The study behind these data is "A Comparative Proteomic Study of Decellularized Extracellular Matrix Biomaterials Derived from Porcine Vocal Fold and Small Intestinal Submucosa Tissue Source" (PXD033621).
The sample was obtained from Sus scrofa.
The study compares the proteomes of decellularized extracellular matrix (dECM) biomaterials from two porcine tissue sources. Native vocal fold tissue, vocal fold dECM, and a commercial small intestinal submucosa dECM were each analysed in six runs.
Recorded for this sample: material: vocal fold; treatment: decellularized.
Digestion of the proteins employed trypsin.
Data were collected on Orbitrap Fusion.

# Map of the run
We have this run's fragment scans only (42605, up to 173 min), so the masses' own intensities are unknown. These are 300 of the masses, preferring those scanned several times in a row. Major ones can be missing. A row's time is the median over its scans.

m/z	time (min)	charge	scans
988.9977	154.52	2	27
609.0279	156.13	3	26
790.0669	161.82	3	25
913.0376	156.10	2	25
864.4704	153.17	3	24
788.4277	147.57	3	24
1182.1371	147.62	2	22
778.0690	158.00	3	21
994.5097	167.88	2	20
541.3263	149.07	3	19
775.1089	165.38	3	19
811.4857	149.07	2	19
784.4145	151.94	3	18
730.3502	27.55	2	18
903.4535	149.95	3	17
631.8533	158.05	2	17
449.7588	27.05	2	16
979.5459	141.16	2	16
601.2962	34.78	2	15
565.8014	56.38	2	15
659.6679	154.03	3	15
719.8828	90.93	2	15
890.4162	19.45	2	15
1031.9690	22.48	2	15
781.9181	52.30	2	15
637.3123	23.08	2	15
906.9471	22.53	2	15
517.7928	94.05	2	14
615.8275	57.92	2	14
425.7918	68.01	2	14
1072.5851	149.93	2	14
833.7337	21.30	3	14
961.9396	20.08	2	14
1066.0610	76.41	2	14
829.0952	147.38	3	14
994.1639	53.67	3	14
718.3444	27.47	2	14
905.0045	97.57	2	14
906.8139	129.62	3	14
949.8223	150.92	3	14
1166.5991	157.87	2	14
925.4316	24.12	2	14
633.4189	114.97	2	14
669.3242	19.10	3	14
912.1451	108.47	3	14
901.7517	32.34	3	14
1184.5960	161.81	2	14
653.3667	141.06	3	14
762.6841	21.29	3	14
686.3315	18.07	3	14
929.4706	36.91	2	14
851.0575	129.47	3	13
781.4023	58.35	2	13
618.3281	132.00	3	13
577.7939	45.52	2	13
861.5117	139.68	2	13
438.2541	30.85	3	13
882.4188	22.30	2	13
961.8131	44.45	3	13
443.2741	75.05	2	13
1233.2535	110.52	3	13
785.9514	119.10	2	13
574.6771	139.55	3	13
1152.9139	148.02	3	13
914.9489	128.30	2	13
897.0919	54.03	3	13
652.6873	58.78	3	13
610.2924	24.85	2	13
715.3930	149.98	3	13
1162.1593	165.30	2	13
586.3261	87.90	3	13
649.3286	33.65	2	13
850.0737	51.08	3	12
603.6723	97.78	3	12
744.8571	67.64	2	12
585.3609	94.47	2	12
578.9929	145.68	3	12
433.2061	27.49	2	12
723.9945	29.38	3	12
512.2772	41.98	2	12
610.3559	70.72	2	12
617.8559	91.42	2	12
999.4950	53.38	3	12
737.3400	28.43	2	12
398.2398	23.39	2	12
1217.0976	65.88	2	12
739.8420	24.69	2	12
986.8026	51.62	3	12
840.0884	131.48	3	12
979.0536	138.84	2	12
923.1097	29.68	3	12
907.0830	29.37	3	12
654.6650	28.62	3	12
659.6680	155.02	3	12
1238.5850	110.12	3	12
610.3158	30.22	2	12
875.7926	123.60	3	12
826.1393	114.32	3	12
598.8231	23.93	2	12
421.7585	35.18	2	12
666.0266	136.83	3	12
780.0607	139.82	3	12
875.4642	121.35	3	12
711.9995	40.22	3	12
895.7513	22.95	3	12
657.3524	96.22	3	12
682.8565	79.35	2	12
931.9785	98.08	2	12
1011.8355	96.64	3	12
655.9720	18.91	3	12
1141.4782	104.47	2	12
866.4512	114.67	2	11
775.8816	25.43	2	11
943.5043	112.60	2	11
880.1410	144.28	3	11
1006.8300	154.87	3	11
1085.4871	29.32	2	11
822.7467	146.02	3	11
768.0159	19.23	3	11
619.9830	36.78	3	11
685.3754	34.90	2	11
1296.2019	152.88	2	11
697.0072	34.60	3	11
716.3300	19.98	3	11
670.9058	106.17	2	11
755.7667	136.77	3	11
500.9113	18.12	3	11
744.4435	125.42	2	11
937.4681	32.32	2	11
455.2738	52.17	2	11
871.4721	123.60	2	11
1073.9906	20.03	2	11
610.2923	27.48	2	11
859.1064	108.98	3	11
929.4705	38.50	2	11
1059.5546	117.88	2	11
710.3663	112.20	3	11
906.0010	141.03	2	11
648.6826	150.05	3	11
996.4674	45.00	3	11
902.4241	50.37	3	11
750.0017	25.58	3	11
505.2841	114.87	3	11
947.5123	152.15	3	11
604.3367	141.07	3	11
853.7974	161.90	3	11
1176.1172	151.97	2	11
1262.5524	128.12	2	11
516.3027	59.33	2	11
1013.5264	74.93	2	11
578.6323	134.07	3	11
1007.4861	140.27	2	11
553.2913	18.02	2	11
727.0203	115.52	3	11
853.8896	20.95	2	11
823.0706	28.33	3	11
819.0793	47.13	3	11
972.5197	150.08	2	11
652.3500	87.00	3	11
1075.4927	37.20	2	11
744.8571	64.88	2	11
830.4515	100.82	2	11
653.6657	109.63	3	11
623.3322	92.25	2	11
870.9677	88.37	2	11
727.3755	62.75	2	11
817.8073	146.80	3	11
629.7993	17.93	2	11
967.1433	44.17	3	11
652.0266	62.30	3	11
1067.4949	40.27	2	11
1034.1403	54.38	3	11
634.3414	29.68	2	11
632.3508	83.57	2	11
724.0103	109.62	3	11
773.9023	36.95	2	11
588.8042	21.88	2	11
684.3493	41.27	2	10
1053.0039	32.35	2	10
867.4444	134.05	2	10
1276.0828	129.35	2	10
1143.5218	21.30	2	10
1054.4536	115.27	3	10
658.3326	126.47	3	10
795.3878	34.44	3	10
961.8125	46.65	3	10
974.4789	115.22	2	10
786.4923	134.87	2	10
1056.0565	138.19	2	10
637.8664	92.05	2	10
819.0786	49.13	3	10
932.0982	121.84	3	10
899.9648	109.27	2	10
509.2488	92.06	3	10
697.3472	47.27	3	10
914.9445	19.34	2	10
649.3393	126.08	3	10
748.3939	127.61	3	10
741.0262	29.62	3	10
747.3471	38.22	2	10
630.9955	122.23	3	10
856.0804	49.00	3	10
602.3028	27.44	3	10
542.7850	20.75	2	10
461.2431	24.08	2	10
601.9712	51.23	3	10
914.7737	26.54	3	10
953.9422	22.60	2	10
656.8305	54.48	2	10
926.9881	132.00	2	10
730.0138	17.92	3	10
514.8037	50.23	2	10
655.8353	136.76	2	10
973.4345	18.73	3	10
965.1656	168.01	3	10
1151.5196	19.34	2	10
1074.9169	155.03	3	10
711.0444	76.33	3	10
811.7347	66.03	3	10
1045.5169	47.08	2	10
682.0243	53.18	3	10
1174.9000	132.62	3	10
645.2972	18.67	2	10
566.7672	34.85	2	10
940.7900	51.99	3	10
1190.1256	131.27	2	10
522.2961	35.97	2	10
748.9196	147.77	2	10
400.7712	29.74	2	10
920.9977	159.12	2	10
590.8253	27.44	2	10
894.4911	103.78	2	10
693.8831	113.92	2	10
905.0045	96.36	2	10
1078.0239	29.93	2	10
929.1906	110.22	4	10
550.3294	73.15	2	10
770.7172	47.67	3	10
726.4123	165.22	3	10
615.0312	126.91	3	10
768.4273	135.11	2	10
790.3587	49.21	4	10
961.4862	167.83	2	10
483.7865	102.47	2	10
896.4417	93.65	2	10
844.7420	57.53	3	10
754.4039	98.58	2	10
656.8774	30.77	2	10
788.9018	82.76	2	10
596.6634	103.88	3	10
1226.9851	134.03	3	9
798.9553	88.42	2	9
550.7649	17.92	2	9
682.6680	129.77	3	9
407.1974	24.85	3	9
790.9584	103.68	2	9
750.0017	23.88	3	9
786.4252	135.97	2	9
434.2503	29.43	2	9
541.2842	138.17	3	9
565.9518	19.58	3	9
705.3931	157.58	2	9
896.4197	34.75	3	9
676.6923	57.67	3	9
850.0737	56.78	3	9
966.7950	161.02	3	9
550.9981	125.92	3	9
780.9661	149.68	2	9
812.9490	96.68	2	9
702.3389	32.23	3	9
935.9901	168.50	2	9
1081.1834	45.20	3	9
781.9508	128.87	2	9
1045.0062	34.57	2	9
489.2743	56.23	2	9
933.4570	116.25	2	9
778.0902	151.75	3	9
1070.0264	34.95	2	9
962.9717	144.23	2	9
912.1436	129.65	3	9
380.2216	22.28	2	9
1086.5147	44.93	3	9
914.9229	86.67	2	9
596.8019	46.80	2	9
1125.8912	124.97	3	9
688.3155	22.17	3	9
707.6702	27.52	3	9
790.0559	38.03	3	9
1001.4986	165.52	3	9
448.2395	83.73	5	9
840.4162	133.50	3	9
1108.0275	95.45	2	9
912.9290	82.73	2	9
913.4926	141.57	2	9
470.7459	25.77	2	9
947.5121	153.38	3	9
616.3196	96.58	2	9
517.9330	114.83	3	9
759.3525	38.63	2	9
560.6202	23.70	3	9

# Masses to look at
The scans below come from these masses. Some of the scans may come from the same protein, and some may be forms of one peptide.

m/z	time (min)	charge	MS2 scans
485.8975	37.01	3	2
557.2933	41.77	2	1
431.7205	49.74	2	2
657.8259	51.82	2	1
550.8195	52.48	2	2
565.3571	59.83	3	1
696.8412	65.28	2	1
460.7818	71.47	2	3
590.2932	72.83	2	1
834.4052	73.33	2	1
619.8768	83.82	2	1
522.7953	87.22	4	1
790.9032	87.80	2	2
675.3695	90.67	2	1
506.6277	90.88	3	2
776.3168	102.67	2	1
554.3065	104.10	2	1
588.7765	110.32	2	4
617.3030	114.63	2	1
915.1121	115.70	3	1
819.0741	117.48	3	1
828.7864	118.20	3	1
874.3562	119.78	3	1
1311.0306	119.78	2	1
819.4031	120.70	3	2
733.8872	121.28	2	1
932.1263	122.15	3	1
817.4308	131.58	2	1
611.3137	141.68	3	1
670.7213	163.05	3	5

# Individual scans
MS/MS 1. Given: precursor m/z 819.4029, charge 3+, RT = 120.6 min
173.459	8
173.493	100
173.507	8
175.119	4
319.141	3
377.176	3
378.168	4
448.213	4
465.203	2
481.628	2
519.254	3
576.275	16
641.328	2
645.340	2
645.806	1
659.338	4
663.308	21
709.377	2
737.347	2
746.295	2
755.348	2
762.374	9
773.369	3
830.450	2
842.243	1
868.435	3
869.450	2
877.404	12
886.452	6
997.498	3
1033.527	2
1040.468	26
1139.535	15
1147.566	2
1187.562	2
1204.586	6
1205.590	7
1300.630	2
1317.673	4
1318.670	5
Fragment matches: y1 = 175.119 | y3 = 377.176 | y4 = 448.213 | y5 = 519.254 | y6 = 576.275 | y7 = 663.308 | y8 = 762.374 | y9 = 877.404 | y10 = 1040.468 | y11 = 1139.535 | b8 = 773.369 | b9 = 886.452 | b10 = 1033.527 | b12 = 1204.586 | b13 = 1317.673 | b9-H2O = 868.435 | b12-NH3 = 1187.562 | FGN internal = 319.141 | VYD internal = 378.168 | b12 13C = 1205.590 | b13 13C = 1318.670
Assignment: VASTEN[Deamidated]GIIFGNIVYDVSGAASDR (prob. 0.90)
Source protein: Coatomer subunit beta (COPB1, D2SW95)

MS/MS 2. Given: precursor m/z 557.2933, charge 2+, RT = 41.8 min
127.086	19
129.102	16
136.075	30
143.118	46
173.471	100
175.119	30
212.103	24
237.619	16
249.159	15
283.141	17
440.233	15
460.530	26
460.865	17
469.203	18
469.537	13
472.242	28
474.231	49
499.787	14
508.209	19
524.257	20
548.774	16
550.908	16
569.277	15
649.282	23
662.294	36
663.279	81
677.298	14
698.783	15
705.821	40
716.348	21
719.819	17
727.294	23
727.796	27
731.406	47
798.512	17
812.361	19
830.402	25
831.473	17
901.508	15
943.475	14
Fragment matches: y1 = 175.119 | y3 = 440.233 | y4 = 569.277 | y5 = 716.348 | y6 = 830.402 | y7 = 943.475 | y7++ = 472.242 | a2 = 143.118 | precursor-NH3++ = 548.774
Assignment: GLLNFEHQR (prob. 0.99)
Source protein: Neutral alpha-glucosidase AB (GANAB, P79403)

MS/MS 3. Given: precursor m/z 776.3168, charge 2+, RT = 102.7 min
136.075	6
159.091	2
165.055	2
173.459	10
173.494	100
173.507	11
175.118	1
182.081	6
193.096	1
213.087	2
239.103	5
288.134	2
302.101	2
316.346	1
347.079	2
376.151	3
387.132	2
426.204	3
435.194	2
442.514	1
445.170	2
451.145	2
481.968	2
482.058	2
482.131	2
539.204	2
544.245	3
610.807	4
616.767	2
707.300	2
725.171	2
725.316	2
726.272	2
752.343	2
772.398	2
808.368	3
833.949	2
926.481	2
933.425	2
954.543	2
Fragment matches: y1 = 182.081 | y2 = 239.103 | y6 = 726.272 | b3 = 376.151 | b6 = 725.316 | y4-H2O = 451.145 | b6-H2O = 707.300 | immonium Y = 136.075 | immonium W = 159.091
Assignment: YPDYSVTWADDGY (prob. 0.99)
Source protein: 14 kDa phosphohistidine phosphatase (PHPT1, P59083)

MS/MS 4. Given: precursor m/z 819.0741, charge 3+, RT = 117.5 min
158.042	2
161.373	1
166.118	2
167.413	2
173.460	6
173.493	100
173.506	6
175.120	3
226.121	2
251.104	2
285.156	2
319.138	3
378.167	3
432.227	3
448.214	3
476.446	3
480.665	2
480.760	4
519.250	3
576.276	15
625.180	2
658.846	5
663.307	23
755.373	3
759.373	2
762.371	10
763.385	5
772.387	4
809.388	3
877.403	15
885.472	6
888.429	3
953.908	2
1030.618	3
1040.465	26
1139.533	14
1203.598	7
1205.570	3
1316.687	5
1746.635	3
Against scan 1, the neutral mass is about 0.99 Da lighter. Shared peaks include that scan's y4, y5, y6, y7, y8, y9, y10 and y11. Moved by the same mass: that scan's b8 to 772.387, b9 to 885.472, b12 to 1203.598, b13 to 1316.687.
Fragment matches: y1 = 175.120 | y4 = 448.214 | y5 = 519.250 | y6 = 576.276 | y7 = 663.307 | y8 = 762.371 | y9 = 877.403 | y10 = 1040.465 | y11 = 1139.533 | b8 = 772.387 | b9 = 885.472 | b12 = 1203.598 | b13 = 1316.687 | NGI internal = 285.156 | VYD internal = 378.167 | IFGN internal = 432.227
Assignment: VASTENGIIFGNIVYDVSGAASDR (prob. 0.99)
Source protein: Coatomer subunit beta (COPB1, D2SW95)

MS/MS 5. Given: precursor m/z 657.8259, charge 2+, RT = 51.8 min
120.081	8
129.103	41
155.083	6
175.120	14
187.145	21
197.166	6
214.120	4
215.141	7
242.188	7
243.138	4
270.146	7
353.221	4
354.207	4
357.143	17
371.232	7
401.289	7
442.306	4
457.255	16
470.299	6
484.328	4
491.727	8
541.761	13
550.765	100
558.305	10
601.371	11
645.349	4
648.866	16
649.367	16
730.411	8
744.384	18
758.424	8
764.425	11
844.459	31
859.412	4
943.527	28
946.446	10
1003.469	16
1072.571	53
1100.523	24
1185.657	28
Fragment matches: y1 = 175.120 | y4 = 457.255 | y5 = 558.305 | y6 = 744.384 | y7 = 859.412 | y8 = 946.446 | y9 = 1003.469 | y10 = 1100.523 | y10++ = 550.765 | b2 = 215.141 | y10-H2O++ = 541.761 | a2 = 187.145 | PG internal = 155.083 | PGSD internal = 357.143
Assignment: TLPGSDWTPNAR (prob. 0.99)
Source protein: Methionine--tRNA ligase, cytoplasmic (MARS1, A0A8D1RRY4)
Probable co-eluting peptide: KLEVNEAELLR (2+, m/z 657.37): b2 = 242.188 | b3 = 371.232 | y3 = 401.289 | b4 = 470.299 | y5 = 601.371 | y6 = 730.411 | y7 = 844.459 | y8 = 943.527 | y9 = 1072.571 | y10 = 1185.657

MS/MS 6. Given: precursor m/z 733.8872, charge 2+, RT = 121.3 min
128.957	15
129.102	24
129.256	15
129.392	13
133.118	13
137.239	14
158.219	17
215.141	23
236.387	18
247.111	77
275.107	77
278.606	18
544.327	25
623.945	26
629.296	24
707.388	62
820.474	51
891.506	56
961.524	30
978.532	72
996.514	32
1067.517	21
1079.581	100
Fragment matches: y5 = 544.327 | y6 = 707.388 | y7 = 820.474 | y8 = 891.506 | y9 = 978.532 | y10 = 1079.581 | b2 = 275.107 | y9-NH3 = 961.524 | b6-H2O = 629.296 | a2 = 247.111 | LT internal = 215.141
Assignment: C[Carboxymethyl]LLTSAIYALQGR (prob. 0.99)
Source protein: Superkiller complex protein 3 (SKIC3, A0A8D2BZH9)

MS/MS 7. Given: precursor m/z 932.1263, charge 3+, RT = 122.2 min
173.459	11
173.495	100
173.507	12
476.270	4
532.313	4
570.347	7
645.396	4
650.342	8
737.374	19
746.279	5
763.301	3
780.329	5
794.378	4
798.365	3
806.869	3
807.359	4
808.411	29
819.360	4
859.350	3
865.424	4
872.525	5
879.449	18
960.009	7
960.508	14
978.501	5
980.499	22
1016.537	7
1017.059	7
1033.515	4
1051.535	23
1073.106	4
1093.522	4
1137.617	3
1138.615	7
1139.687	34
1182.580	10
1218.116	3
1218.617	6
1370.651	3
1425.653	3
Fragment matches: y5 = 532.313 | y6 = 645.396 | y8 = 872.525 | y11 = 1139.687 | y11++ = 570.347 | y17++ = 960.009 | y19++ = 1073.106 | y20++ = 1137.617 | y21++ = 1218.116 | b7 = 763.301 | b7-NH3 = 746.279 | b8-NH3 = 859.350 | b14-H2O++ = 819.360 | y17++ 13C = 960.508 | y21++ 13C = 1218.617
Assignment: GSNTC[Carboxymethyl]ELIFEDC[Carboxymethyl]KVPAVNILGQLSK (prob. 0.90)
Source protein: Isovaleryl-CoA dehydrogenase, mitochondrial (KNSTRN, A0A8D1RIZ9)
Probable co-eluting peptide: EKLC[Carboxymethyl]YVALDFENEMATAASSSSLEK (3+, m/z 932.10): y6 = 650.342 | y7 = 737.374 | b6 = 794.378 | y8 = 808.411 | b7 = 865.424 | y9 = 879.449 | b8 = 978.501 | y10 = 980.499 | y11 = 1051.535 | y12 = 1182.580

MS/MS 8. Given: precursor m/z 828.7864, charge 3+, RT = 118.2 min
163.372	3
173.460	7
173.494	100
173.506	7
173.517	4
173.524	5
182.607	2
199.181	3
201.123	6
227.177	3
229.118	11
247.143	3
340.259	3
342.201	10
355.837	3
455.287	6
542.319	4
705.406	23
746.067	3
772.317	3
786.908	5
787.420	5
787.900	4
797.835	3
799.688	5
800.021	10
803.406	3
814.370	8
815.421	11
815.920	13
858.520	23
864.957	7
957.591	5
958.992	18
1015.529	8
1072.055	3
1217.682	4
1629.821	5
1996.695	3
Fragment matches: y7 = 858.520 | y8 = 957.591 | y10 = 1217.682 | y13++ = 786.908 | y14 = 1629.821 | y14++ = 815.421 | y15++ = 864.957 | y17++ = 958.992 | y18++ = 1015.529 | b2 = 229.118 | b3 = 342.201 | b4 = 455.287 | a2 = 201.123 | LLI internal = 340.259 | y14++ 13C = 815.920
Assignment: VELLISTVGPEEC[Carboxymethyl]VVPFLTRPK (prob. 0.90)
Source protein: Methionine--tRNA ligase, cytoplasmic (MARS1, A0A8D1RRY4)

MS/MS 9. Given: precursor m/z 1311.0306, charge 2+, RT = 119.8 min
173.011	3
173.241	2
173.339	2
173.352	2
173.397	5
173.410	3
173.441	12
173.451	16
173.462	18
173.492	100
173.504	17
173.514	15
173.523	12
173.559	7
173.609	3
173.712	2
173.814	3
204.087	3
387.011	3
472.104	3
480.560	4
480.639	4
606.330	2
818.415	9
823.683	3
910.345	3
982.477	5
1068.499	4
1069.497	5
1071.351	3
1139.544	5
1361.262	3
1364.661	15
Fragment matches: y5 = 606.330 | y7 = 818.415 | y9 = 1068.499 | y10 = 1139.544 | y13 = 1364.661 | b8 = 910.345 | b9 = 1071.351 | y9 13C = 1069.497
Assignment: DGSDYEGWC[Carboxymethyl]WPGAASYPDFTNPK (prob. 0.90)
Source protein: Neutral alpha-glucosidase AB (GANAB, P79403)

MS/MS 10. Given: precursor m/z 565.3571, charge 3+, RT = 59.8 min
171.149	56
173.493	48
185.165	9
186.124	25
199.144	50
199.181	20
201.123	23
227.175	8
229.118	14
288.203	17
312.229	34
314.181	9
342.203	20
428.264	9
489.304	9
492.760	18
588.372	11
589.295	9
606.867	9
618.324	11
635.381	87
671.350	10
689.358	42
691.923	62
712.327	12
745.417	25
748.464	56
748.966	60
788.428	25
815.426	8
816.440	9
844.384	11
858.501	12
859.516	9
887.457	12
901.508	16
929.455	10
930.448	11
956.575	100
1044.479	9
Fragment matches: y4 = 489.304 | y5 = 588.372 | y9 = 956.575 | y12++ = 606.867 | y13++ = 635.381 | y14++ = 691.923 | y15++ = 748.464 | b2 = 199.144 | b3 = 312.229 | a2 = 171.149 | GK internal = 186.124 | II-CO internal = 199.181 | TV internal = 201.123 | II internal = 227.175 | GAGK internal = 314.181 | y15++ 13C = 748.966
Assignment: VVIIGAGKPATVVLQTK (prob. 0.99)
Source protein: Neutral alpha-glucosidase AB (GANAB, P79403)

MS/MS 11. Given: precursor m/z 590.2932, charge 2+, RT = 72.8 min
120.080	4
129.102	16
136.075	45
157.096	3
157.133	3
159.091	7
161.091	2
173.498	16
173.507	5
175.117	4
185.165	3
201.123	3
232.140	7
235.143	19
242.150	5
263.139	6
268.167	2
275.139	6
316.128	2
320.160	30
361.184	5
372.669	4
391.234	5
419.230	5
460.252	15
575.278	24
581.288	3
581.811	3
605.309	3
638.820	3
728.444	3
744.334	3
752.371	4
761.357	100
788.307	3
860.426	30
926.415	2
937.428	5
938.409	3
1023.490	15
Fragment matches: y1 = 175.117 | y2 = 232.140 | y3 = 361.184 | y4 = 460.252 | y5 = 575.278 | y6 = 761.357 | y7 = 860.426 | y8 = 1023.490 | b2 = 157.096 | b3 = 320.160 | b4 = 419.230 | b5 = 605.309 | y6-NH3 = 744.334 | y6-NH3++ = 372.669 | a2 = 129.102 | a4 = 391.234 | precursor-H2O++ = 581.288 | VY-CO internal = 235.143 | VY internal = 263.139 | immonium Y = 136.075 | immonium W = 159.091
Assignment: GVYVWDVEGR (prob. 0.99)
Source protein: Ornithine aminotransferase, mitochondrial (A0A8D1BFG3)

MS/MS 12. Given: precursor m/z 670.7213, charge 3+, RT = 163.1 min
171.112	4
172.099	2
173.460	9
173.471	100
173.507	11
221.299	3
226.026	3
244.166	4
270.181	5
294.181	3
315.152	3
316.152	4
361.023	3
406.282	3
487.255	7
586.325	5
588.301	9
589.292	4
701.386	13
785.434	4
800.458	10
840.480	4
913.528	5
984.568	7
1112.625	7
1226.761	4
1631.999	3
Fragment matches: y2 = 244.166 | y5 = 487.255 | y6 = 588.301 | y7 = 701.386 | y8 = 800.458 | y9 = 913.528 | y10 = 984.568 | y11 = 1112.625 | b2 = 171.112 | b3 = 270.181 | b8 = 785.434 | LSD internal = 316.152
Assignment: GIVSLSDILQALVLTGGEKP (prob. 0.99)
Source protein: 5'-AMP-activated protein kinase subunit gamma-1 (PRKAG1, Q09138)

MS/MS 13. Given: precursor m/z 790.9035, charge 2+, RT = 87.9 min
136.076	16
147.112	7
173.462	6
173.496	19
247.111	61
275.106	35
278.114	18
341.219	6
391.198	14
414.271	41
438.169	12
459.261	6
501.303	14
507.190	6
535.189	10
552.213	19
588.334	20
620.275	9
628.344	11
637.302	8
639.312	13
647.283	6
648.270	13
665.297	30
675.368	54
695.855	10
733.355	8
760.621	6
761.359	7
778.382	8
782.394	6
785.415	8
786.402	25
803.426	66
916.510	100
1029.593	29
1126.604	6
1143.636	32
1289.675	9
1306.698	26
Fragment matches: y1 = 147.112 | y4 = 414.271 | y5 = 501.303 | y6 = 588.334 | y7 = 675.368 | y8 = 803.426 | y9 = 916.510 | y10 = 1029.593 | y11 = 1143.636 | y12 = 1306.698 | b2 = 275.106 | b3 = 438.169 | b4 = 552.213 | b5 = 665.297 | b6 = 778.382 | y8-H2O = 785.415 | y8-NH3 = 786.402 | y11-NH3 = 1126.604 | y12-NH3 = 1289.675 | b4-NH3 = 535.189 | b5-H2O = 647.283 | b5-NH3 = 648.270 | b6-NH3 = 761.359 | a2 = 247.111 | a5 = 637.302 | precursor-NH3++ = 782.394 | YN internal = 278.114 | NLL internal = 341.219 | IYN internal = 391.198 | immonium Y = 136.076
Assignment: C[Carboxymethyl]IYNLLQSSSPAVK (prob. 0.99)
Source protein: Coatomer subunit beta (COPB1, D2SW95)

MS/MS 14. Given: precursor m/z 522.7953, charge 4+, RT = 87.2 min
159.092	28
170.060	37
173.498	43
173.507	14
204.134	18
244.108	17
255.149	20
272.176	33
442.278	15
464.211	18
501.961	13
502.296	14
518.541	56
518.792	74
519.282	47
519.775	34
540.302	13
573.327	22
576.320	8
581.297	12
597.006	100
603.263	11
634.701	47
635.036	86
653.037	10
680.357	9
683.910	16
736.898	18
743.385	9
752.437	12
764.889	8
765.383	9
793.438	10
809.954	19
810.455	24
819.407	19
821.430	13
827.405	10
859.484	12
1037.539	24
Fragment matches: y2 = 204.134 | y12++ = 683.910 | y13++ = 752.437 | y13+++ = 501.961 | y14++ = 809.954 | y14+++ = 540.302 | y15++ = 859.484 | y15+++ = 573.327 | y16+++ = 597.006 | y17+++ = 634.701 | b13-NH3++ = 764.889 | b14-NH3++ = 821.430 | a2 = 272.176 | precursor-NH3++++ = 518.541 | immonium W = 159.092 | y13+++ 13C = 502.296 | precursor-NH3++++ 13C = 518.792 | y17+++ 13C = 635.036 | y14++ 13C = 810.455
Assignment: WLAVDHENVRPDIILLGK (prob. 0.90)
Source protein: Ornithine aminotransferase, mitochondrial (A0A8D1BFG3)

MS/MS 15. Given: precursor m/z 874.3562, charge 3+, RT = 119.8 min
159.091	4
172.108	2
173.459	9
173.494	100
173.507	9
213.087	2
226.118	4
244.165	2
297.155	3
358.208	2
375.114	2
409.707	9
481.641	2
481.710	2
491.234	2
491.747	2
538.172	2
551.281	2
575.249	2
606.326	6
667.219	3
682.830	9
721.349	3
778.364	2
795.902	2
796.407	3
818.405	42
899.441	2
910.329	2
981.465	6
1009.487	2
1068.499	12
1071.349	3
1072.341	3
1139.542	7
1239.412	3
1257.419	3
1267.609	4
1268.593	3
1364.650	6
Same neutral mass as scan 9, at another charge and at about the same time. The peaks in common include scan 9's b8, b9, y5, y7, y9, y10 and y13.
Fragment matches: y2 = 244.165 | y3 = 358.208 | y5 = 606.326 | y6 = 721.349 | y7 = 818.405 | y7++ = 409.707 | y8 = 981.465 | y8++ = 491.234 | y9 = 1068.499 | y10 = 1139.542 | y12 = 1267.609 | y13 = 1364.650 | y13++ = 682.830 | b4 = 375.114 | b5 = 538.172 | b6 = 667.219 | b8 = 910.329 | b9 = 1071.349 | b10 = 1257.419 | b10-H2O = 1239.412 | PD internal = 213.087 | PGA internal = 226.118 | PGAA internal = 297.155 | PDFTN internal = 575.249 | immonium W = 159.091
Assignment: DGSDYEGWC[Carboxymethyl]WPGAASYPDFTNPK (prob. 0.99)
Source protein: Neutral alpha-glucosidase AB (GANAB, P79403)

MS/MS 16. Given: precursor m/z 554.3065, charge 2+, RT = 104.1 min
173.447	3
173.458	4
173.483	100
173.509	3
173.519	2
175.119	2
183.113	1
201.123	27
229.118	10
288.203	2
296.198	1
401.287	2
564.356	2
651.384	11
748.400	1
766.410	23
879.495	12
Fragment matches: y1 = 175.119 | y2 = 288.203 | y3 = 401.287 | y4 = 564.356 | y5 = 651.384 | y6 = 766.410 | y7 = 879.495 | b2 = 229.118 | y6-H2O = 748.400 | a2 = 201.123
Assignment: DLIDSYLLR (prob. 0.99)
Source protein: Cytochrome P450 family 2 subfamily B member 6A (CYP2B6B, A0A5G2QSM2)

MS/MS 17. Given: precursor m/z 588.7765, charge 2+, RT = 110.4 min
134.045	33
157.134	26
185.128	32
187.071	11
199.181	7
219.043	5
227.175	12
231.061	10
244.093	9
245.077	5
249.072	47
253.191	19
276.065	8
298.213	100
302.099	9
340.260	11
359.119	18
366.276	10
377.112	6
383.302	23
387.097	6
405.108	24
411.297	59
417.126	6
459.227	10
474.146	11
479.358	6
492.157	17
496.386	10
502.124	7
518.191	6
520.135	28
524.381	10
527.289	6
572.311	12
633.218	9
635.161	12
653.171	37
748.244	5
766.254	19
Fragment matches: y1 = 134.045 | y2 = 249.072 | y5 = 492.157 | y6 = 653.171 | y7 = 766.254 | b2 = 185.128 | b3 = 298.213 | b4 = 411.297 | b5 = 524.381 | y2-H2O = 231.061 | y4-H2O = 417.126 | y5-H2O = 474.146 | y6-H2O = 635.161 | y7-H2O = 748.244 | a2 = 157.134 | a4 = 383.302 | a5 = 496.386 | GE internal = 187.071 | LL-CO internal = 199.181 | C[Carboxymethyl]G internal = 219.043 | LL internal = 227.175 | GGE internal = 244.093 | ED internal = 245.077 | C[Carboxymethyl]GG internal = 276.065 | GED internal = 302.099 | LLL internal = 340.260 | GGED internal = 359.119 | C[Carboxymethyl]GGE internal = 405.108
Assignment: ALLLLC[Carboxymethyl]GGEDD (prob. 0.99)
Source protein: Annexin (ANXA5, A0A8D0QF74)

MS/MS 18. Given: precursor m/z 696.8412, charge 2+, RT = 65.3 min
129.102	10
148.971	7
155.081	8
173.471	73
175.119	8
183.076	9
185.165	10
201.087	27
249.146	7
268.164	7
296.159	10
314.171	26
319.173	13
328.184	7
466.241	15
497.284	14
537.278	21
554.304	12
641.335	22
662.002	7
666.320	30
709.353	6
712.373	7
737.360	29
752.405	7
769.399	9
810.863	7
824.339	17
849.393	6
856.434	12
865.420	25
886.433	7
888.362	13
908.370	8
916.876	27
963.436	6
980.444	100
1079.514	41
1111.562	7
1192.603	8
Fragment matches: y1 = 175.119 | y3 = 319.173 | y4 = 466.241 | y5 = 537.278 | y6 = 666.320 | y7 = 737.360 | y8 = 865.420 | y9 = 980.444 | y10 = 1079.514 | y11 = 1192.603 | b2 = 201.087 | b3 = 314.171 | b2-H2O = 183.076 | b3-H2O = 296.159 | b7-H2O = 709.353
Assignment: EALVDQAEAFSGR (prob. 0.99)
Source protein: Cytochrome P450 family 2 subfamily B member 6A (CYP2B6B, A0A5G2QSM2)

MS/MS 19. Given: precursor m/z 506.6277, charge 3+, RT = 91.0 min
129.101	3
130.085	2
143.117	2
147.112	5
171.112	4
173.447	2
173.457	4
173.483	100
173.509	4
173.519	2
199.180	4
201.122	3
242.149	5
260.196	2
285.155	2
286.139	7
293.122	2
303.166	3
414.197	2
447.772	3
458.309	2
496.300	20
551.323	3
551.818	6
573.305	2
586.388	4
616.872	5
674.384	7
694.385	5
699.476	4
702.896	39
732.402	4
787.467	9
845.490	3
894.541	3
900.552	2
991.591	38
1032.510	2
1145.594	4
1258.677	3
Fragment matches: y1 = 147.112 | y2 = 260.196 | y9 = 991.591 | y9++ = 496.300 | y11++ = 616.872 | b9 = 1032.510 | b10 = 1145.594 | b10++ = 573.305 | b11 = 1258.677 | y1-H2O = 129.101 | y1-NH3 = 130.085 | y10-H2O++ = 551.323 | y10-NH3++ = 551.818
Assignment: ERLQSSPAYLLLK (prob. 0.98)
Source protein: snRNA-activating protein complex subunit 4 (SNAPC4, A0A4X1SP21)

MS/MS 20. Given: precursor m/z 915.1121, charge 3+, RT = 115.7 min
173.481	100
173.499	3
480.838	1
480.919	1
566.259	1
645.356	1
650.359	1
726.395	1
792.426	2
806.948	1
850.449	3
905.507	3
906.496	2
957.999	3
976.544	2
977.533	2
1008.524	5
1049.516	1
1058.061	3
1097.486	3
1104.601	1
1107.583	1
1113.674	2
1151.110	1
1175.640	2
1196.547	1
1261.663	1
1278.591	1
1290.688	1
Fragment matches: y6 = 645.356 | y7 = 792.426 | y8 = 905.507 | y9 = 976.544 | y10 = 1104.601 | y11 = 1175.640 | b10 = 1097.486 | b11 = 1196.547
Assignment: DPDGRIDEAQVEQDAQALFQAGELK (prob. 0.90)
Source protein: Annexin (ANXA5, A0A8D0QF74)

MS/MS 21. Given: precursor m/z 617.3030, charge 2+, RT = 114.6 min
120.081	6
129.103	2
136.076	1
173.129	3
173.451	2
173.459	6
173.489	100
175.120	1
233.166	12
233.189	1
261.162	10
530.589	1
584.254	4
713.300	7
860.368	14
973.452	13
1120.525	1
Fragment matches: y1 = 175.120 | y4 = 584.254 | y5 = 713.300 | y6 = 860.368 | y7 = 973.452 | y8 = 1120.525 | b2 = 261.162 | a2 = 233.166 | immonium F = 120.081
Assignment: LFIFETFC[Carboxymethyl]R (prob. 0.99)
Source protein: Eukaryotic translation initiation factor 3 subunit E (EIF3E, A0A8D0PRP9)

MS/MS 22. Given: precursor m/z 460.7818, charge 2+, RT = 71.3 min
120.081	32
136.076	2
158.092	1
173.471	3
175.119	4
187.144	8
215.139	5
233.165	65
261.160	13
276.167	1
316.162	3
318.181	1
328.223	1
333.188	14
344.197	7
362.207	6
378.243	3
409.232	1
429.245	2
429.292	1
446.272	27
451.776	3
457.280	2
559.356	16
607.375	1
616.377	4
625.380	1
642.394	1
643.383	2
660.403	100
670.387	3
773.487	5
Fragment matches: y1 = 175.119 | y2 = 276.167 | y3 = 333.188 | y4 = 446.272 | y5 = 559.356 | y6 = 660.403 | y7 = 773.487 | b2 = 261.160 | b3 = 362.207 | y1-NH3 = 158.092 | y3-NH3 = 316.162 | y4-NH3 = 429.245 | y6-H2O = 642.394 | y6-NH3 = 643.383 | y7-H2O++ = 378.243 | b3-H2O = 344.197 | b4-H2O = 457.280 | a2 = 233.165 | precursor-H2O++ = 451.776 | IT-CO internal = 187.144 | IT internal = 215.139 | ITI internal = 328.223 | immonium F = 120.081
Assignment: FITILGTR (prob. 0.99)
Source protein: a variant or close relative of Annexin (ANXA5, A0A8D0QF74)

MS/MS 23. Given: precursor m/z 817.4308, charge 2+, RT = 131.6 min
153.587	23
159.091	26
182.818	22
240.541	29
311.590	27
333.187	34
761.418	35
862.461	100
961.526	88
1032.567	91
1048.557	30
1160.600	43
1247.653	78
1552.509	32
Fragment matches: y3 = 333.187 | y7 = 761.418 | y8 = 862.461 | y9 = 961.526 | y10 = 1032.567 | y12 = 1247.653 | immonium W = 159.091
Assignment: WSLSQAVTSLIDTGR (prob. 0.90)
Source protein: Superkiller complex protein 3 (SKIC3, A0A8D2BZH9)

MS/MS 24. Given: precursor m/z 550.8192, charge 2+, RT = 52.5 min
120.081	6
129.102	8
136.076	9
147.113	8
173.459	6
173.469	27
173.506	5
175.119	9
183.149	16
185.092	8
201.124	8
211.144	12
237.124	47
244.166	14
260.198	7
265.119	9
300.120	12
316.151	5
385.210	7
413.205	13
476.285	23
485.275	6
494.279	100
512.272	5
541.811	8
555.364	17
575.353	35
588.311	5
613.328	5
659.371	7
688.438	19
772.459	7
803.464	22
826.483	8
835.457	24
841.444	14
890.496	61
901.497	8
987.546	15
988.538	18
Fragment matches: y1 = 175.119 | y4 = 476.285 | y5 = 575.353 | y6 = 688.438 | y7 = 803.464 | y8 = 890.496 | y9 = 987.546 | y9++ = 494.279 | b2 = 211.144 | b4 = 413.205 | y9-H2O++ = 485.275 | a2 = 183.149 | a4 = 385.210 | precursor-H2O++ = 541.811 | PS internal = 185.092 | VT internal = 201.124 | PSD internal = 300.120 | SDI internal = 316.151 | PSDIV internal = 512.272
Assignment: LPSDIVTTVR (prob. 0.99)
Source protein: Ornithine aminotransferase, mitochondrial (A0A8D1BFG3)

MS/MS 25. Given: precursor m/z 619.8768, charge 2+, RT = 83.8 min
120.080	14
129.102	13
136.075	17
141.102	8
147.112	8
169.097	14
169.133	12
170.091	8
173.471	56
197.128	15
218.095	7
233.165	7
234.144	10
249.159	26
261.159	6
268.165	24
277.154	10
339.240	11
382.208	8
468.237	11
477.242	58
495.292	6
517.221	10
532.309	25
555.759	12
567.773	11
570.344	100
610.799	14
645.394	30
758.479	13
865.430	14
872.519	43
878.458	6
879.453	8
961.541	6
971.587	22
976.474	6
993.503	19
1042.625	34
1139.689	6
Compared with scan 7, the neutral mass is about 1555.62 Da lighter. Recurring here: that scan's y5, y6, y8, y11 and y11++.
Fragment matches: y1 = 147.112 | y2 = 234.144 | y5 = 532.309 | y6 = 645.394 | y7 = 758.479 | y8 = 872.519 | y9 = 971.587 | y10 = 1042.625 | y11 = 1139.689 | y11++ = 570.344 | b2 = 197.128 | b3 = 268.165 | y1-H2O = 129.102 | a2 = 169.133 | PA-CO internal = 141.102 | PA internal = 169.097 | PAVN internal = 382.208 | PAVNI internal = 495.292
Assignment: VPAVNILGQLSK (prob. 0.99)
Source protein: Isovaleryl-CoA dehydrogenase, mitochondrial (KNSTRN, A0A8D1RIZ9)

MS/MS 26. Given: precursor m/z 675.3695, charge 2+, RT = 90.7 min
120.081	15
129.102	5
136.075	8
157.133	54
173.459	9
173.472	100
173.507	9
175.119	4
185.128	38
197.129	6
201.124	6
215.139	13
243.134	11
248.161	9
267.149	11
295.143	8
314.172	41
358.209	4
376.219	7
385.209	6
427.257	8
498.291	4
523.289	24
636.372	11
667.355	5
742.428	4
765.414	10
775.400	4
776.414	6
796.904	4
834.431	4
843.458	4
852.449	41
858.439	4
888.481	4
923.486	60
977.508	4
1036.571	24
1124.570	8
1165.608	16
Fragment matches: y2 = 248.161 | y3 = 376.219 | y4 = 523.289 | y5 = 636.372 | y6 = 765.414 | y7 = 852.449 | y8 = 923.486 | y9 = 1036.571 | y10 = 1165.608 | b2 = 185.128 | b3 = 314.172 | b4 = 427.257 | b5 = 498.291 | y1-H2O = 129.102 | y3-H2O = 358.209 | y7-H2O = 834.431 | a2 = 157.133 | LE-CO internal = 215.139 | LE internal = 243.134 | immonium F = 120.081
Assignment: ALEIASEIFQTK (prob. 0.99)
Source protein: glucuronosyltransferase (A0A8D1MRG2)

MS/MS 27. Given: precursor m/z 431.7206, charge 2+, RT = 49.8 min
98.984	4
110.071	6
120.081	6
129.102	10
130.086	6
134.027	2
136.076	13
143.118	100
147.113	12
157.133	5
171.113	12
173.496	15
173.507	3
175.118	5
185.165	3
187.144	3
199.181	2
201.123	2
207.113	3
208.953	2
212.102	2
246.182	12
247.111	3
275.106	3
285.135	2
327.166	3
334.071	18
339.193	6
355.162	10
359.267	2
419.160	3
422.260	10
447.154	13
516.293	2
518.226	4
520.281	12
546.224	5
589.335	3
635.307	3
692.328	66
Fragment matches: y1 = 147.113 | y2 = 246.182 | y3 = 359.267 | y4 = 520.281 | y5 = 635.307 | y6 = 692.328 | b2 = 171.113 | y1-H2O = 129.102 | y1-NH3 = 130.086 | a2 = 143.118 | C[Carboxymethyl]L-CO internal = 247.111 | C[Carboxymethyl]L internal = 275.106 | GDC[Carboxymethyl] internal = 334.071 | LGDC[Carboxymethyl] internal = 447.154
Assignment: GLGDC[Carboxymethyl]LVK (prob. 0.80); alternatively GLGDC[Carboxymethyl]IVK (prob. 0.20)
Mass alone cannot separate the I and L versions.
Source protein: ADP/ATP translocase 3 (SLC25A6, Q6QRN9)

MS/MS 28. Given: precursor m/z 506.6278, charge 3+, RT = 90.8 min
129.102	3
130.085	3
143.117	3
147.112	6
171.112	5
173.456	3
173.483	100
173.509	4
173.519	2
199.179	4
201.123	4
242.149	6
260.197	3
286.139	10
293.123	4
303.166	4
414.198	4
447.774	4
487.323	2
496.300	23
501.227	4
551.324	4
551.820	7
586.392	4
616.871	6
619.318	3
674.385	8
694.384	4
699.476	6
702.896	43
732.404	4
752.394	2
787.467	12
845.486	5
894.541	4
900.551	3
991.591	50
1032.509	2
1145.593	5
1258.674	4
The same precursor as scan 19 and at about the same time. Recurring here: scan 19's b9, b10, b11, y1, y2, y9, y9++ and y11++.
Fragment matches: y1 = 147.112 | y2 = 260.197 | y9 = 991.591 | y9++ = 496.300 | y11++ = 616.871 | b9 = 1032.509 | b10 = 1145.593 | b11 = 1258.674 | y1-H2O = 129.102 | y1-NH3 = 130.085 | y10-H2O++ = 551.324 | y10-NH3++ = 551.820
Assignment: ERLQSSPAYLLLK (prob. 0.99)
Source protein: snRNA-activating protein complex subunit 4 (SNAPC4, A0A4X1SP21)

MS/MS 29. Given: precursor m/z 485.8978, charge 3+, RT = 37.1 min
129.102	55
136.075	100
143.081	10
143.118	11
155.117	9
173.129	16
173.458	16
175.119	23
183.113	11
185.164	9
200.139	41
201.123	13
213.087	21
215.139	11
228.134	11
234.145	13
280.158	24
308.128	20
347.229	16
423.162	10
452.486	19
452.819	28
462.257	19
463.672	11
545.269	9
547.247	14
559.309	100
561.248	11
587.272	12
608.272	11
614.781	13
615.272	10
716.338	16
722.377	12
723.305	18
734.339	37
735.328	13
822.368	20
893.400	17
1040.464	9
Fragment matches: y2 = 308.128 | y3 = 423.162 | y5 = 608.272 | y6 = 723.305 | y7 = 822.368 | y8 = 893.400 | y9 = 1040.464 | y11++ = 614.781 | b2 = 228.134 | y1-H2O = 129.102 | b5-H2O = 545.269 | a2 = 200.139
Assignment: NLSTFAVDGKDC[Carboxymethyl]K (prob. 0.99)
Source protein: DJ-1/PfpI domain-containing protein (A0A8D0VPR7)

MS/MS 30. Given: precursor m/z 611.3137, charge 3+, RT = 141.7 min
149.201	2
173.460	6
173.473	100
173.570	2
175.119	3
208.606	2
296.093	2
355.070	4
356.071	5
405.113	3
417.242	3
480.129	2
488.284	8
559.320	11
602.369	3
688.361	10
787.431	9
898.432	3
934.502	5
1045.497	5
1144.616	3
Fragment matches: y1 = 175.119 | y3 = 417.242 | y4 = 488.284 | y5 = 559.320 | y6 = 688.361 | y7 = 787.431 | y8 = 934.502 | y10 = 1144.616 | b8 = 898.432 | b9 = 1045.497
Assignment: GIDQC[Carboxymethyl]IPLFVEAALER (prob. 0.99)
Source protein: Importin 7 (IPO7, A0A8D1K456)

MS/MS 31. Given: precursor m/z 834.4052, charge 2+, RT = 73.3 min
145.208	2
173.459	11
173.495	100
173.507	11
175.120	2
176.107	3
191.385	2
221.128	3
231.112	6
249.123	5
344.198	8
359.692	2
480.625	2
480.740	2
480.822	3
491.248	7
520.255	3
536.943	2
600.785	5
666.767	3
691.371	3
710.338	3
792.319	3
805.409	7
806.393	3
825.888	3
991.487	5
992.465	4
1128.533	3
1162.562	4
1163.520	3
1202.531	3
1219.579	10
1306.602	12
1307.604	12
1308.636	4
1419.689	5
Fragment matches: y5 = 491.248 | y7 = 691.371 | y8 = 805.409 | y9 = 991.487 | y11 = 1162.562 | y12 = 1219.579 | y13 = 1306.602 | y14 = 1419.689 | y14++ = 710.338 | b2 = 249.123 | y12-NH3 = 1202.531 | b2-H2O = 231.112 | b3-H2O = 344.198 | a2 = 221.128 | precursor-NH3++ = 825.888 | y13 13C = 1307.604
Assignment: FTLSGGNWNTVSDAAK (prob. 0.99)
Source protein: a variant or close relative of non-specific serine/threonine protein kinase (RPS6KA3, A0A8D1EA29)

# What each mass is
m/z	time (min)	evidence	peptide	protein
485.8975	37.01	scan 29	NLSTFAVDGKDC[Carboxymethyl]K	DJ-1/PfpI domain-containing protein (A0A8D0VPR7)
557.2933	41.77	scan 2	GLLNFEHQR	GANAB
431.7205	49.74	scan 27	GLGDC[Carboxymethyl]LVK (I or L uncertain)	SLC25A6
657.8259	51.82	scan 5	TLPGSDWTPNAR	MARS1
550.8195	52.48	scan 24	LPSDIVTTVR	Ornithine aminotransferase, mitochondrial (A0A8D1BFG3)
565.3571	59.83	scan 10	VVIIGAGKPATVVLQTK	GANAB
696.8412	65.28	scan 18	EALVDQAEAFSGR	CYP2B6B
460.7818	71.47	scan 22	FITILGTR	a variant or close relative of ANXA5
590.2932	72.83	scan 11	GVYVWDVEGR	Ornithine aminotransferase, mitochondrial (A0A8D1BFG3)
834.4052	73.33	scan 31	FTLSGGNWNTVSDAAK	a variant or close relative of RPS6KA3
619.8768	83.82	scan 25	VPAVNILGQLSK	KNSTRN
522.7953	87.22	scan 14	WLAVDHENVRPDIILLGK	Ornithine aminotransferase, mitochondrial (A0A8D1BFG3)
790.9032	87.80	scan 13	C[Carboxymethyl]IYNLLQSSSPAVK	COPB1
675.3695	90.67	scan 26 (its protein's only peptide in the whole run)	ALEIASEIFQTK	glucuronosyltransferase (A0A8D1MRG2) (rests on one peptide)
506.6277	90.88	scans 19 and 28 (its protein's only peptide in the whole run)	ERLQSSPAYLLLK	SNAPC4 (rests on one peptide)
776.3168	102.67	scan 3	YPDYSVTWADDGY	PHPT1
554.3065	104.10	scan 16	DLIDSYLLR	CYP2B6B
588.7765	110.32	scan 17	ALLLLC[Carboxymethyl]GGEDD	ANXA5
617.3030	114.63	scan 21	LFIFETFC[Carboxymethyl]R	EIF3E
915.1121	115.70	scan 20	DPDGRIDEAQVEQDAQALFQAGELK	ANXA5
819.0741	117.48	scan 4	VASTENGIIFGNIVYDVSGAASDR	COPB1
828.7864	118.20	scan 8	VELLISTVGPEEC[Carboxymethyl]VVPFLTRPK	MARS1
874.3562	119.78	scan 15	DGSDYEGWC[Carboxymethyl]WPGAASYPDFTNPK	GANAB
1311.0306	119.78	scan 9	DGSDYEGWC[Carboxymethyl]WPGAASYPDFTNPK	GANAB
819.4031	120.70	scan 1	VASTEN[Deamidated]GIIFGNIVYDVSGAASDR	COPB1
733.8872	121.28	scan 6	C[Carboxymethyl]LLTSAIYALQGR	SKIC3
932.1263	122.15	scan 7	GSNTC[Carboxymethyl]ELIFEDC[Carboxymethyl]KVPAVNILGQLSK	KNSTRN
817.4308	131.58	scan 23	WSLSQAVTSLIDTGR	SKIC3
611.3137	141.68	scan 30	GIDQC[Carboxymethyl]IPLFVEAALER	IPO7
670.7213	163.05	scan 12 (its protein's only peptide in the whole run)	GIVSLSDILQALVLTGGEKP	PRKAG1 (rests on one peptide)

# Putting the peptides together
- Scans 1, 4 and 13: 2 peptides of Coatomer subunit beta (COPB1, D2SW95). These scans cover residues 248-261 and 791-814 of its 953 residues.
- Scans 2, 9, 10 and 15: 3 peptides of Neutral alpha-glucosidase AB (GANAB, P79403). These scans cover residues 174-182, 494-516 and 892-908 of its 944 residues.
- Scans 5 and 8: 2 peptides of Methionine--tRNA ligase, cytoplasmic (MARS1, A0A8D1RRY4). These scans cover residues 75-96 and 517-528 of its 962 residues.
- Scans 6 and 23: 2 peptides of Superkiller complex protein 3 (SKIC3, A0A8D2BZH9). These scans cover residues 1161-1173 and 1326-1340 of its 1563 residues.
- Scans 7 and 25: 2 peptides of Isovaleryl-CoA dehydrogenase, mitochondrial (KNSTRN, A0A8D1RIZ9). These scans cover residues 392-416 of its 568 residues.
- Scans 11, 14 and 24: 3 peptides of Ornithine aminotransferase, mitochondrial (A0A8D1BFG3). These scans cover residues 112-121, 320-337 and 408-417 of its 484 residues.
- Scans 16 and 18: 2 peptides of Cytochrome P450 family 2 subfamily B member 6A (CYP2B6B, A0A5G2QSM2). These scans cover residues 86-98 and 263-271 of its 554 residues.
- Scans 17, 20 and 22: 3 peptides of Annexin (ANXA5, A0A8D0QF74) or of its close relatives.